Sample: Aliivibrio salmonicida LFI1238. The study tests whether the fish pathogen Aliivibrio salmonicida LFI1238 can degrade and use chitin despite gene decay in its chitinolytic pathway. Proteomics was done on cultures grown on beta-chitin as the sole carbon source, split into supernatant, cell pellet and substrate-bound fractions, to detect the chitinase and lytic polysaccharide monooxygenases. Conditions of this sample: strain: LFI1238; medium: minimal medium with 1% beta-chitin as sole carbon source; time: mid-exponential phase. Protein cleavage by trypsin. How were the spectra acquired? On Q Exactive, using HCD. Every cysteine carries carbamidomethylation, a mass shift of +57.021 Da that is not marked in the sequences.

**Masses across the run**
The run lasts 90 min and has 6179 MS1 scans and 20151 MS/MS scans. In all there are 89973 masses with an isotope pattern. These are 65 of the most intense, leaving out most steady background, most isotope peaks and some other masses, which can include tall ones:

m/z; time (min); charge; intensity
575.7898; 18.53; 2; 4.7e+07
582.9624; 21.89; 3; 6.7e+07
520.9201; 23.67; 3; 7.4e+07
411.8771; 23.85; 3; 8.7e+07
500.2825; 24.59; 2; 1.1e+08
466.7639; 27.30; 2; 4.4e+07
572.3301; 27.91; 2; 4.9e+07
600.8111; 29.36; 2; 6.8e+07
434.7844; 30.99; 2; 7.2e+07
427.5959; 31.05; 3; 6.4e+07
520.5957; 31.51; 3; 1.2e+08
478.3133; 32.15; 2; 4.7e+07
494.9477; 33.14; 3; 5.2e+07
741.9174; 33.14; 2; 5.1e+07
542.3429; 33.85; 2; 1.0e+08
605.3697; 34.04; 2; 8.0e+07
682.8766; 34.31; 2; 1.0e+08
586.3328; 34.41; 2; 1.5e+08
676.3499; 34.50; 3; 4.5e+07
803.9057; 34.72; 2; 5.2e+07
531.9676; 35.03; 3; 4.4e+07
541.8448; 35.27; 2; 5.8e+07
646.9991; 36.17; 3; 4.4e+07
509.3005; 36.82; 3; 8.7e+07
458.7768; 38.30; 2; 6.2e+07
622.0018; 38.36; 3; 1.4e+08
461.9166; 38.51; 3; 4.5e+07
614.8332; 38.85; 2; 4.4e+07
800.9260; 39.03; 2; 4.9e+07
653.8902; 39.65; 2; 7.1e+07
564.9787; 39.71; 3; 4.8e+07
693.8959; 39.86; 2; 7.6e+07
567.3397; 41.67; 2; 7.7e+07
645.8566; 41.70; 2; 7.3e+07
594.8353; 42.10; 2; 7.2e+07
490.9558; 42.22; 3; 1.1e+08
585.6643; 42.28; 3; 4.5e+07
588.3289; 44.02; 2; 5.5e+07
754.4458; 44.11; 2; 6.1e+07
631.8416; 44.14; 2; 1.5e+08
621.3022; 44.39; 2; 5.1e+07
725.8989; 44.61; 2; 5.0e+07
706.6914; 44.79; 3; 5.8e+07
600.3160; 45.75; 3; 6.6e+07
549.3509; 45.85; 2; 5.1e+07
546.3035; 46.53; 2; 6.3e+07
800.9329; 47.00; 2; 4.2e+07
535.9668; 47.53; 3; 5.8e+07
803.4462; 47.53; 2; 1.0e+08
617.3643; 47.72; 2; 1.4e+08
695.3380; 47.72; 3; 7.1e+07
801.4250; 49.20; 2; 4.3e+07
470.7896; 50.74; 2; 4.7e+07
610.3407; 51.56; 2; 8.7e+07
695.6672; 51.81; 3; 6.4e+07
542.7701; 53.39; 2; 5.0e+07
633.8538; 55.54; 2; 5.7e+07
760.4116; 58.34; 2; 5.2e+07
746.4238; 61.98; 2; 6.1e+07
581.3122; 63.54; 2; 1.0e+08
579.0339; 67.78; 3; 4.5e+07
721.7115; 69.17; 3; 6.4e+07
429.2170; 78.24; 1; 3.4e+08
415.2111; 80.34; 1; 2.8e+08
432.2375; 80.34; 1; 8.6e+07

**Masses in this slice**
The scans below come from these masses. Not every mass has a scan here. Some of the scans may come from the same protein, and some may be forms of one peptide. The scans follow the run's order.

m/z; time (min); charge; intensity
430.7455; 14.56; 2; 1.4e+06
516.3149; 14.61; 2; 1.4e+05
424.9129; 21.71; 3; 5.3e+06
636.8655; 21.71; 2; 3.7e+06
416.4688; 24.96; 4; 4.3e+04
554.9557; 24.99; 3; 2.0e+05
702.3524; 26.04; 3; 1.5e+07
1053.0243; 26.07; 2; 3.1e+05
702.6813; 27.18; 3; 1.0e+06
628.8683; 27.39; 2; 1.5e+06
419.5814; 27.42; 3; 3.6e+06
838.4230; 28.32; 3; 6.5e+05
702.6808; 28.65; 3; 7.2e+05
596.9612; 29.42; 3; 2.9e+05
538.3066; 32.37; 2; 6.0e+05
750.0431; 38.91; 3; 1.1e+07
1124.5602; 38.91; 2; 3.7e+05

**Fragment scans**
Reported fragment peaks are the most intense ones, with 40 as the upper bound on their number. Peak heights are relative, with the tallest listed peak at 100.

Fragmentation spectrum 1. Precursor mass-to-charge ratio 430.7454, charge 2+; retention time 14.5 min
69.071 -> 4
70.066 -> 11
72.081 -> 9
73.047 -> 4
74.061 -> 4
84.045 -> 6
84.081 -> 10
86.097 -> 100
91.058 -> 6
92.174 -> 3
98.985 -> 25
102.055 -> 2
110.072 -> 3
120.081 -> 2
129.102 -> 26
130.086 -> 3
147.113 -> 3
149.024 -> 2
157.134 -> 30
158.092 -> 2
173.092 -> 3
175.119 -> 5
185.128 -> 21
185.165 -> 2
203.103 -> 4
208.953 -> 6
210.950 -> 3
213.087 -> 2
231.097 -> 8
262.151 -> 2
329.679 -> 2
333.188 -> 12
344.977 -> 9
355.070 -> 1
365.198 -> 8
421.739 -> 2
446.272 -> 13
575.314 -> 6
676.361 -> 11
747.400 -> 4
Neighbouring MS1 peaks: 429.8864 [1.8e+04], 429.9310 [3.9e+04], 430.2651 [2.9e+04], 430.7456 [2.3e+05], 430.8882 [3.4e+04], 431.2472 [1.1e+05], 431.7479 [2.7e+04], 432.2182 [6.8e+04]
Ions assigned: 86.097 -> imm L/I, 157.134 -> a2, 185.128 -> b2, 446.272 -> y4, 333.188 -> y3, 676.361 -> y6, 365.198 -> y7-H2O++, 231.097 -> internal TE, 84.045 -> imm E-H2O, 575.314 -> y5, 175.119 -> y1, 203.103 -> internal TE-CO, 747.400 -> y7, 74.061 -> imm T, 173.092 -> internal AT, 213.087 -> internal TE-H2O, 329.679 -> y6-H2O++, 421.739 -> precursor-H2O++, 262.151 -> y2, 158.092 -> y1-NH3, 102.055 -> imm E
Possible peptides:
#1 IATEIASR	secure

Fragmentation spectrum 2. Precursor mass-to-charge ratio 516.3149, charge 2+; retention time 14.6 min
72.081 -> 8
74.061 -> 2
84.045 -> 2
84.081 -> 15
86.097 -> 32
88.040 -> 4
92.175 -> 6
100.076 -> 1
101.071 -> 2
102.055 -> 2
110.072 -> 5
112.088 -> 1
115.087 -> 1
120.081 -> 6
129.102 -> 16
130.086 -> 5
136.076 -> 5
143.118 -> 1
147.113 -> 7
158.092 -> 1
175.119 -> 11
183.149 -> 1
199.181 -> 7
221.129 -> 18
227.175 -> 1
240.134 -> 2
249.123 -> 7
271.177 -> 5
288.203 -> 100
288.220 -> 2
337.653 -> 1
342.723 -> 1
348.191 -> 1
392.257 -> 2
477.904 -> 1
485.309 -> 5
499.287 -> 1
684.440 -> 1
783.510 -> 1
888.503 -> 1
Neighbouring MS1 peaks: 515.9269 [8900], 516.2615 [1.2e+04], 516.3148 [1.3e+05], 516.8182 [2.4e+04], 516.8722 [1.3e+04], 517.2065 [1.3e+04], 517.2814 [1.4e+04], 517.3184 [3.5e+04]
Ions assigned: 221.129 -> a2, 129.102 -> y1-H2O, 84.081 -> imm K-NH3, 72.081 -> imm V, 249.123 -> b2, 147.113 -> y1, 120.081 -> imm F, 130.086 -> y1-NH3, 485.309 -> y5, 240.134 -> internal PAA, 74.061 -> a1, 392.257 -> y8++, 684.440 -> y7, 783.510 -> y8, 342.723 -> y7++, 348.191 -> b3
Possible peptides:
#1 TFVAKPAAVK	probable

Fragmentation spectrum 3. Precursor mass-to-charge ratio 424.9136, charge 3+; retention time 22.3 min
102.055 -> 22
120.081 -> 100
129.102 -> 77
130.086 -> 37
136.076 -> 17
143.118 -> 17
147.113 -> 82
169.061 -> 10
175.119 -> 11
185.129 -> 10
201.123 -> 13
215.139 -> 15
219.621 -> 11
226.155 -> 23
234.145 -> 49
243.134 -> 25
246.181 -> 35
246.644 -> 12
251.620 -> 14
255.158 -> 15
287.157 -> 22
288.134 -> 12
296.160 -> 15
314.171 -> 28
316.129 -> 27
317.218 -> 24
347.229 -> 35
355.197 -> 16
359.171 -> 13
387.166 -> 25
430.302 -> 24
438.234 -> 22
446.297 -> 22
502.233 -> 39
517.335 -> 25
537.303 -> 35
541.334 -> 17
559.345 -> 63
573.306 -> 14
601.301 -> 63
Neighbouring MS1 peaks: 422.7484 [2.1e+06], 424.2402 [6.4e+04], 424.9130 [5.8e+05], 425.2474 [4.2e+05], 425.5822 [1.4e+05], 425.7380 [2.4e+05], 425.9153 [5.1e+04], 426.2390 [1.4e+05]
Ions assigned: 147.113 -> y1, 129.102 -> y1-H2O, 559.345 -> y5, 601.301 -> b5, 502.233 -> b4, 130.086 -> y1-NH3, 246.181 -> y2, 537.303 -> b5-CH4SO, 314.171 -> internal ELA, 317.218 -> y3, 430.302 -> y4, 226.155 -> b2, 438.234 -> b4-CH4SO, 102.055 -> imm E, 541.334 -> y5-H2O, 355.197 -> b3, 296.160 -> internal ELA-H2O, 573.306 -> a5, 251.620 -> b4++
Possible peptides:
#1 KPEM[Oxidation]VIELAVK	secure

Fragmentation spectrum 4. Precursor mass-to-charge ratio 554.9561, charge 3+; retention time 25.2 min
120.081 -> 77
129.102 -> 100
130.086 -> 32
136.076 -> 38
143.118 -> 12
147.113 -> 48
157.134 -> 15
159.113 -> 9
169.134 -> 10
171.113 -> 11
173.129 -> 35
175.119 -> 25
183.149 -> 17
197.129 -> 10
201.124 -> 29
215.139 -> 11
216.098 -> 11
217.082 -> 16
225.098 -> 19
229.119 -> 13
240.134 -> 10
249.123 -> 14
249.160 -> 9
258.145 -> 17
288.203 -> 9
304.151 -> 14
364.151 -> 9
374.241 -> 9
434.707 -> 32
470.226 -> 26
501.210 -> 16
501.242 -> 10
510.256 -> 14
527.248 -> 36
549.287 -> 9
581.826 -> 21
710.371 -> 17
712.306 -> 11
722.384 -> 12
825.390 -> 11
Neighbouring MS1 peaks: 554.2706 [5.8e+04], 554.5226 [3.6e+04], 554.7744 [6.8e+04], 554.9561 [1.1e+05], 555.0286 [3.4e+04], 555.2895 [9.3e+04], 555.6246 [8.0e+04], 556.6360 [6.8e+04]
Ions assigned: 129.102 -> y1-H2O, 120.081 -> imm F, 147.113 -> y1, 130.086 -> y1-NH3, 581.826 -> y11++, 225.098 -> b2, 258.145 -> y2-H2O, 710.371 -> y6, 501.210 -> b4, 510.256 -> y4, 712.306 -> b7, 825.390 -> b8, 364.151 -> internal SEF
Possible peptides:
#1 HSEFPGGLKSISFEK	secure

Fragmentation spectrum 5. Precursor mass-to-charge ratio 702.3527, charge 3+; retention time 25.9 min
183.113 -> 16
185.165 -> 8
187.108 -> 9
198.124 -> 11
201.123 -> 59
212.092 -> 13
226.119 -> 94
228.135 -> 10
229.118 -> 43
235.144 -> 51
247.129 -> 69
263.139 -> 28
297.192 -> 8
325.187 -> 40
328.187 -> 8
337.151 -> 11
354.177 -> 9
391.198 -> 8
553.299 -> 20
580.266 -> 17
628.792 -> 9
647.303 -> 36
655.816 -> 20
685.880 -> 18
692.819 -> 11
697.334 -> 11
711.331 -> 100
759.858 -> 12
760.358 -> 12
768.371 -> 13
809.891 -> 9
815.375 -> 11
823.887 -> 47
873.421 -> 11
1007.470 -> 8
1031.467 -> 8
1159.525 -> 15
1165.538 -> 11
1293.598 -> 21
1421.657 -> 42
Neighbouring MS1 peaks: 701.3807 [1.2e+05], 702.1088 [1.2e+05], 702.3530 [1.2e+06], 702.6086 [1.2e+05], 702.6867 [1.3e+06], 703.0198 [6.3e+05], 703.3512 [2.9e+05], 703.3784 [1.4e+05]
Ions assigned: 711.331 -> b13++, 226.119 -> internal QP, 247.129 -> y2, 235.144 -> a2, 823.887 -> b15++, 229.118 -> y2-H2O, 1421.657 -> b13, 325.187 -> internal PQV, 647.303 -> b12++, 263.139 -> b2, 1293.598 -> b12, 553.299 -> internal PQVLD, 760.358 -> b14++ iso1, 759.858 -> b14++, 815.375 -> b15-NH3++, 873.421 -> b16++, 1165.538 -> b11, 198.124 -> internal QP-CO, 228.135 -> internal QV, 354.177 -> internal QQP, 1007.470 -> b9, 391.198 -> b4, 328.187 -> internal VLD
Possible peptides:
#1 VYAGVEHNHSAQQPQVLDI	secure

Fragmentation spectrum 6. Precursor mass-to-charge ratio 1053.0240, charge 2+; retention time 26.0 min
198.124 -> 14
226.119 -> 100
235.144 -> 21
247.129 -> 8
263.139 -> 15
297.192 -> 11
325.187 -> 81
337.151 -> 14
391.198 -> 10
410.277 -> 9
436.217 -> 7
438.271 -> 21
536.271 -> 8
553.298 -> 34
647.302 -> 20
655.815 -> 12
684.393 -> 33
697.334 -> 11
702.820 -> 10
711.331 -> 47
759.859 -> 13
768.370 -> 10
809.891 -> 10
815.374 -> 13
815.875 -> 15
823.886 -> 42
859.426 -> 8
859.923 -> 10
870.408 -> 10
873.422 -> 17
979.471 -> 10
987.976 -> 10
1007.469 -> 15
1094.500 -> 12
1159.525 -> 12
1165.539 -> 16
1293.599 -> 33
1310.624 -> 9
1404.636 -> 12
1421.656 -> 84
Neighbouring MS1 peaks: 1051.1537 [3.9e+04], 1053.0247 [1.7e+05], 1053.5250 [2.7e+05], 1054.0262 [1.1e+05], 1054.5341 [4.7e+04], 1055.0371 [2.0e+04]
The same neutral mass as scan 5, at another charge and at about the same time. Shared peaks include that scan's b12, b12++, b13, b13++, b14++, b15++, b16++ and y2.
Ions assigned: 226.119 -> internal QP, 1421.656 -> b13, 325.187 -> internal PQV, 711.331 -> b13++, 823.886 -> b15++, 553.298 -> internal PQVLD, 684.393 -> y6, 1293.599 -> b12, 235.144 -> a2, 438.271 -> internal PQVL, 647.302 -> b12++, 873.422 -> b16++, 1165.539 -> b11, 815.875 -> b15-NH3++ iso1, 263.139 -> b2, 1007.469 -> b9, 198.124 -> internal QP-CO, 815.374 -> b15-NH3++, 759.859 -> b14++, 1404.636 -> b13-NH3, 1094.500 -> b10, 391.198 -> b4, 979.471 -> a9, 870.408 -> b8, 702.820 -> b13-NH3++, 247.129 -> y2
Possible peptides:
#1 VYAGVEHNHSAQQPQVLDI	secure

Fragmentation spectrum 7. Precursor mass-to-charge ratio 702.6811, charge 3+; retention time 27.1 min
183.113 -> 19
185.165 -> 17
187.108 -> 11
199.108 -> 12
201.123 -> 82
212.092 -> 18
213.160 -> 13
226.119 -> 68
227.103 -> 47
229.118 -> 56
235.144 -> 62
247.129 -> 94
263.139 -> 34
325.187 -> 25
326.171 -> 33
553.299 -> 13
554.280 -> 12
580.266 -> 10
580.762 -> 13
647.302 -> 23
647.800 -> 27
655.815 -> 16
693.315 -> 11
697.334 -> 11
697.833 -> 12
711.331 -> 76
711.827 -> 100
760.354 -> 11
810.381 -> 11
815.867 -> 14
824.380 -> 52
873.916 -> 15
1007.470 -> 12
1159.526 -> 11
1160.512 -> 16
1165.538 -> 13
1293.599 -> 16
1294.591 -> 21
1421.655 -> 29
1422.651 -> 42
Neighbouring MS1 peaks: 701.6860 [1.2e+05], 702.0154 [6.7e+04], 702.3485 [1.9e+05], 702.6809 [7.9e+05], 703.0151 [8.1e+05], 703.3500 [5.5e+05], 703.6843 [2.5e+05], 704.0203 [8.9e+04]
Compared with scan 5, this peptide measures about 0.99 Da heavier. Shared peaks include that scan's b2, b9, b11, b12, b12++ and y2. Shifted by that mass, divided by the ion's charge: scan 5's b13 to 1422.651, b13++ to 711.827, b14++ to 760.354, b15++ to 824.380, b16++ to 873.916.
Ions assigned: 711.827 -> b13++, 247.129 -> y2, 226.119 -> internal PQ, 235.144 -> a2, 229.118 -> y2-H2O, 824.380 -> b15++, 227.103 -> internal Q[Deamidated]P, 1422.651 -> b13, 263.139 -> b2, 647.800 -> b12++ iso1, 325.187 -> internal PQV, 647.302 -> b12++, 1294.591 -> b12 iso1, 185.165 -> internal VL-CO, 1293.599 -> b12, 873.916 -> b16++, 815.867 -> b15-NH3++, 553.299 -> internal PQVLD, 1165.538 -> b11, 213.160 -> internal VL, 199.108 -> internal Q[Deamidated]P-CO, 1007.470 -> b9, 760.354 -> b14++
Possible peptides:
#1 VYAGVEHNHSAQQ[Deamidated]PQVLDI	favoured
#2 VYAGVEHNHSAQ[Deamidated]QPQVLDI	outside chance
#3 VYAGVEHNHSAQQPQ[Deamidated]VLDI	outside chance

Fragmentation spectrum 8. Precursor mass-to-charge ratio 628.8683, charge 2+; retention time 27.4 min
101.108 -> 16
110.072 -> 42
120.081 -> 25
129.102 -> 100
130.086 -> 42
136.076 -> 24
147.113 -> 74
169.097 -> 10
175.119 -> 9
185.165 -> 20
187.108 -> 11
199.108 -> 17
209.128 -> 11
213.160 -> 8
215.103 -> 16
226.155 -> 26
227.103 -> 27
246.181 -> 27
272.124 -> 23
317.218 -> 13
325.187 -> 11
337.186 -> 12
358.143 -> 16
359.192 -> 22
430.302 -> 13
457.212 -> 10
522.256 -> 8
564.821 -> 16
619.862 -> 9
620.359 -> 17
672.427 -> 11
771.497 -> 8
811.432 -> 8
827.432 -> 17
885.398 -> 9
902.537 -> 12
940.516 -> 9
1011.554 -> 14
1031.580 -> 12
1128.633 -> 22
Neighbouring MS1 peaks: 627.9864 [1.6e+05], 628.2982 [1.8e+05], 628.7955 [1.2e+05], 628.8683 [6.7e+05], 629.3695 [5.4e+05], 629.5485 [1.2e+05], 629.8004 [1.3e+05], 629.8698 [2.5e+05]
Relative to scan 3, the neutral mass is about 16.00 Da lighter. Recurring here: that scan's b2, y1, y2, y3 and y4.
Ions assigned: 129.102 -> y1-H2O, 147.113 -> y1, 130.086 -> y1-NH3, 227.103 -> internal PE, 246.181 -> y2, 226.155 -> b2, 1128.633 -> y10, 185.165 -> internal VI-CO, 620.359 -> precursor-NH3++, 827.432 -> b7, 199.108 -> internal PE-CO, 101.108 -> a1, 358.143 -> internal PEM, 564.821 -> y10++, 1011.554 -> b9, 317.218 -> y3, 430.302 -> y4, 902.537 -> y8, 1031.580 -> y9, 337.186 -> b3-H2O, 209.128 -> b2-NH3, 672.427 -> y6, 457.212 -> internal PEMV, 619.862 -> precursor-H2O++, 940.516 -> b8, 771.497 -> y7, 213.160 -> internal VI
Possible peptides:
#1 KPEMVIELAVK	secure
Apparently also in the isolation window: VDGVFTDYPDK (2+), giving 215.103 -> b2, 272.124 -> b3, 359.192 -> y3, 522.256 -> y4, 885.398 -> y7

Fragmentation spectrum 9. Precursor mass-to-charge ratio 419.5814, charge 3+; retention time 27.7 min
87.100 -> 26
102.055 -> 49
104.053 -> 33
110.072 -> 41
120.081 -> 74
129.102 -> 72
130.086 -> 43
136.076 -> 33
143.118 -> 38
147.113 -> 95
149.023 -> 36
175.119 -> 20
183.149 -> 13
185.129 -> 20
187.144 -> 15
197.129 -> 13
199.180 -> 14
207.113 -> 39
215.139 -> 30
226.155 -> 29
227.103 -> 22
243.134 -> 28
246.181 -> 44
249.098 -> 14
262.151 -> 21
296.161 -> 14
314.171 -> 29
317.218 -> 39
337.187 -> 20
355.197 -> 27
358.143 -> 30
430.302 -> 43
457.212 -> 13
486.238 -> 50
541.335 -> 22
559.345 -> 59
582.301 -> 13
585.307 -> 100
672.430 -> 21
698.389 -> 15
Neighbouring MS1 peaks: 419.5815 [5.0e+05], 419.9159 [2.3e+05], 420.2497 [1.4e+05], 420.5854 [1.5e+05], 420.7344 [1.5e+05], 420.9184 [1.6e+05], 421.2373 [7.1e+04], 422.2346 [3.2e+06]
The same neutral mass as scan 8, at another charge and at about the same time. Shared peaks include that scan's b2, y1, y2, y3, y4 and y6.
Ions assigned: 585.307 -> b5, 147.113 -> y1, 129.102 -> y1-H2O, 559.345 -> y5, 486.238 -> b4, 102.055 -> imm E, 246.181 -> y2, 130.086 -> y1-NH3, 430.302 -> y4, 317.218 -> y3, 104.053 -> imm M, 358.143 -> internal PEM, 215.139 -> internal IE-CO, 226.155 -> b2, 314.171 -> internal ELA, 243.134 -> internal IE, 355.197 -> b3, 541.335 -> y5-H2O, 227.103 -> internal PE, 672.430 -> y6, 337.187 -> b3-H2O, 185.129 -> internal LA, 698.389 -> b6, 296.161 -> internal ELA-H2O, 457.212 -> internal PEMV
Possible peptides:
#1 KPEMVIELAVK	secure

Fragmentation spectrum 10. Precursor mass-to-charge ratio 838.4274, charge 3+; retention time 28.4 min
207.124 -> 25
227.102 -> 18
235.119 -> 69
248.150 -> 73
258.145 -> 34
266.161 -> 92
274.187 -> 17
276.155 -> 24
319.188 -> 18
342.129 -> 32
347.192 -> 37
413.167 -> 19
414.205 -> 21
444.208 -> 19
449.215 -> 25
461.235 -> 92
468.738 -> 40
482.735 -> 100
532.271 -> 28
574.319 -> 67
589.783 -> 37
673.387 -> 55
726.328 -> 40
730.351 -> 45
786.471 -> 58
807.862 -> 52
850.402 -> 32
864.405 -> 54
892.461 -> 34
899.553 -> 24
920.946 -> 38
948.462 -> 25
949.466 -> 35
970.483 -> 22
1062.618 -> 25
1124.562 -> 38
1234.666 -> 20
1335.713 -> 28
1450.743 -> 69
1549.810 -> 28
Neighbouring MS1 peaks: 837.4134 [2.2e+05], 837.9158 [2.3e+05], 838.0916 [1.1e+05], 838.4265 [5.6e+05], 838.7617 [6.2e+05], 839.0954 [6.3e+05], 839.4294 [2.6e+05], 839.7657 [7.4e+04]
Ions assigned: 482.735 -> b8++, 266.161 -> b2, 461.235 -> y4, 248.150 -> b2-H2O, 235.119 -> internal PH, 1450.743 -> y13, 574.319 -> y5, 786.471 -> y7, 673.387 -> y6, 864.405 -> b15++, 807.862 -> b14++, 730.351 -> b6, 726.328 -> b13++, 920.946 -> b16++, 1124.562 -> y20++, 347.192 -> y3, 589.783 -> b10++, 258.145 -> y2-H2O, 892.461 -> y16++, 532.271 -> b9++, 1335.713 -> y12, 1549.810 -> y14, 207.124 -> internal PH-CO, 449.215 -> b4-NH3, 1062.618 -> y9, 899.553 -> y8, 276.155 -> y2, 970.483 -> b17++, 414.205 -> b7++, 1234.666 -> y11, 444.208 -> y4-NH3, 319.188 -> b3-H2O
Possible peptides:
#1 HKAEYTPHVDTGDYIIVINAEK	secure

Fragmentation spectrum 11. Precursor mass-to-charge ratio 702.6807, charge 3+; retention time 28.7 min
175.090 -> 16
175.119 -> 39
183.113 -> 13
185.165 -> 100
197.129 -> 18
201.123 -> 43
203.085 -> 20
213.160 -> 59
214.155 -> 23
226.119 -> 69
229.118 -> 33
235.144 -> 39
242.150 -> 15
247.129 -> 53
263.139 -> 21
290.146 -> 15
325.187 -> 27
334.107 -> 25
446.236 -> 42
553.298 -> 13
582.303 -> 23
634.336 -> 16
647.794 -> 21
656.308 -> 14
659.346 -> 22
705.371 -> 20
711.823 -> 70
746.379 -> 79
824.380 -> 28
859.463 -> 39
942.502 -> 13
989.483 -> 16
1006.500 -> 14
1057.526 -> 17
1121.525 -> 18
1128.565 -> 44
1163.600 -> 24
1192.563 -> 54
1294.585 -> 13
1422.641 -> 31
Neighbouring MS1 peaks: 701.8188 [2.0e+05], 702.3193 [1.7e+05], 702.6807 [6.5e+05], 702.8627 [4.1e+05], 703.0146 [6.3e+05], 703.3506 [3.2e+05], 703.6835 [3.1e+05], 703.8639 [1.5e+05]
Ions assigned: 711.823 -> b13++, 247.129 -> y2, 235.144 -> a2, 229.118 -> y2-H2O, 1422.641 -> b13, 824.380 -> b15++, 325.187 -> internal PQV, 263.139 -> b2, 647.794 -> b12++, 1294.585 -> b12, 553.298 -> internal PQVLD
Possible peptides:
#1 VYAGVEHN[Deamidated]HSAQQPQVLDI	uncertain
#2 VYAGVEHNHSAQ[Deamidated]QPQVLDI	outside chance

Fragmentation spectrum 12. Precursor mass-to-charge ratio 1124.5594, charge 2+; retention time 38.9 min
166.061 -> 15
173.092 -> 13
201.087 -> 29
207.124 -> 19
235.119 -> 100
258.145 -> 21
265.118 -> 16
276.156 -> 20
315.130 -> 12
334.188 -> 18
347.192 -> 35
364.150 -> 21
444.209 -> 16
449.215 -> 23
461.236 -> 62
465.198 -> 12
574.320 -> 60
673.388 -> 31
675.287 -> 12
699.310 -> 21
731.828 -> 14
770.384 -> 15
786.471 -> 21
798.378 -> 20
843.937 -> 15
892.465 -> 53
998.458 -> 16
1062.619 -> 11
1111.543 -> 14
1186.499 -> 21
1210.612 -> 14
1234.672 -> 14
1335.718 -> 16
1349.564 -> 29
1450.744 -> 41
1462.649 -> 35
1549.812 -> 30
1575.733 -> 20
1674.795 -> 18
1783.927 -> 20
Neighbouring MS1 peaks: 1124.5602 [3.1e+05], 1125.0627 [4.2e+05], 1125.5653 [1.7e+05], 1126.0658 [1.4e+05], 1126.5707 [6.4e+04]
Against scan 10, this peptide measures about 265.16 Da lighter. Shared peaks include scan 10's y6, y7, y9, y11, y12, y13, y14 and y16++. Shifted by that mass, divided by the ion's charge: scan 10's b6 to 465.198 (b4 here), b14++ to 675.287 (b12++ here), b15++ to 731.828 (b13++ here).
Ions assigned: 235.119 -> internal PH, 461.236 -> y4, 574.320 -> y5, 892.465 -> y16++, 1450.744 -> y13, 1462.649 -> b13, 347.192 -> y3, 673.388 -> y6, 1549.812 -> y14, 1349.564 -> b12, 201.087 -> b2, 449.215 -> internal PHVD, 258.145 -> y2-H2O, 364.150 -> b3, 699.310 -> b6, 786.471 -> y7, 1186.499 -> b11, 276.156 -> y2, 1783.927 -> y16, 1575.733 -> b14, 798.378 -> b7, 207.124 -> internal PH-CO, 334.188 -> internal PHV, 1674.795 -> b15, 1335.718 -> y12, 444.209 -> y4-NH3, 265.118 -> internal YT, 843.937 -> y15++, 770.384 -> a7, 1234.672 -> y11, 731.828 -> b13++, 173.092 -> a2, 675.287 -> b12++, 315.130 -> internal NAE, 465.198 -> b4, 1062.619 -> y9
Possible peptides:
#1 AEYTPHVDTGDYIIVINAEK	secure

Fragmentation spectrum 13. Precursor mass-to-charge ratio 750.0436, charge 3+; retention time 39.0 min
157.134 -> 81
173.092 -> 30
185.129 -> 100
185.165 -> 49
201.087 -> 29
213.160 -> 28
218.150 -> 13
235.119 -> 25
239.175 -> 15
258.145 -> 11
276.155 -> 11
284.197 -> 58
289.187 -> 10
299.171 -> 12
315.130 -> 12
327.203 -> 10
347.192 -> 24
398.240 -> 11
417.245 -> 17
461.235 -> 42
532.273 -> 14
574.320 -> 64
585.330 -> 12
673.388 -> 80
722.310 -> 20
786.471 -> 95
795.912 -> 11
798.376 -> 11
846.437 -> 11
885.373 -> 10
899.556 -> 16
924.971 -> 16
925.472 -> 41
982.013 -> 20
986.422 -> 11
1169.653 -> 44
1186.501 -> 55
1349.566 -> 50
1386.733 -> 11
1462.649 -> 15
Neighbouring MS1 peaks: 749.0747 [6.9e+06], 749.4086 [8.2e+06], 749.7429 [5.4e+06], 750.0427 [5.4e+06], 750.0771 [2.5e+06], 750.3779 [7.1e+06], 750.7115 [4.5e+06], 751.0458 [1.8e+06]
Same neutral mass as scan 12, in a different charge state and at about the same time. Shared peaks include that scan's b12, b13, y2, y3, y4, y5, y6 and y7.
Ions assigned: 786.471 -> y7, 673.388 -> y6, 574.320 -> y5, 1186.501 -> b11, 1349.566 -> b12, 185.165 -> internal IV-CO, 461.235 -> y4, 173.092 -> a2, 201.087 -> b2, 213.160 -> internal IV, 235.119 -> internal PH, 347.192 -> y3, 899.556 -> y8, 1462.649 -> b13, 315.130 -> internal NAE, 299.171 -> internal INA, 276.155 -> y2, 798.376 -> b7, 398.240 -> internal VINA, 258.145 -> y2-H2O, 327.203 -> internal VIN
Possible peptides:
#1 AEYTPHVDTGDYIIVINAEK	secure
Apparently also in the isolation window: AIVIGTTGFSEPGKELIDQAAK (3+), giving 185.129 -> b2, 218.150 -> y2, 284.197 -> b3, 289.187 -> y3, 417.245 -> y4, 532.273 -> y5, 1169.653 -> y11

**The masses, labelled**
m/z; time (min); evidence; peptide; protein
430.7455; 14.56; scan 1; IATEIASR; rplM
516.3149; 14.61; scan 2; TFVAKPAAVK; rplM
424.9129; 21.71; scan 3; KPEM[Oxidation]VIELAVK; rplM
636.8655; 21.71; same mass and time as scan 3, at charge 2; KPEM[Oxidation]VIELAVK; rplM
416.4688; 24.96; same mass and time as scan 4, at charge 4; HSEFPGGLKSISFEK; rplM
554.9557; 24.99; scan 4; HSEFPGGLKSISFEK; rplM
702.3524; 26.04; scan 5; VYAGVEHNHSAQQPQVLDI; rplM
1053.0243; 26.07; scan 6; VYAGVEHNHSAQQPQVLDI; rplM
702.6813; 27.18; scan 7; VYAGVEHNHSAQQ[Deamidated]PQVLDI (site uncertain); rplM
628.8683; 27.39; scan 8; KPEMVIELAVK; rplM
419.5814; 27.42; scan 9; KPEMVIELAVK; rplM
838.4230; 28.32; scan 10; HKAEYTPHVDTGDYIIVINAEK; rplM
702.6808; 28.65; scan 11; VYAGVEHN[Deamidated]HSAQQPQVLDI (only a guess); rplM, if the peptide is right
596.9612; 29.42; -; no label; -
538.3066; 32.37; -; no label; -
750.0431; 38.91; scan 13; AEYTPHVDTGDYIIVINAEK; rplM
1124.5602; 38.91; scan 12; AEYTPHVDTGDYIIVINAEK; rplM

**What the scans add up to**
- Scans 1, 2, 3, 4, 5, 6, 7, 8, 9, 10, 12 and 13: 7 peptides of Large ribosomal subunit protein uL13 (rplM, B6ELJ5). These scans cover residues 3-12, 28-35, 40-61, 77-91, 96-106 and 124-142 of its 142 residues. Scan 11 may belong here too.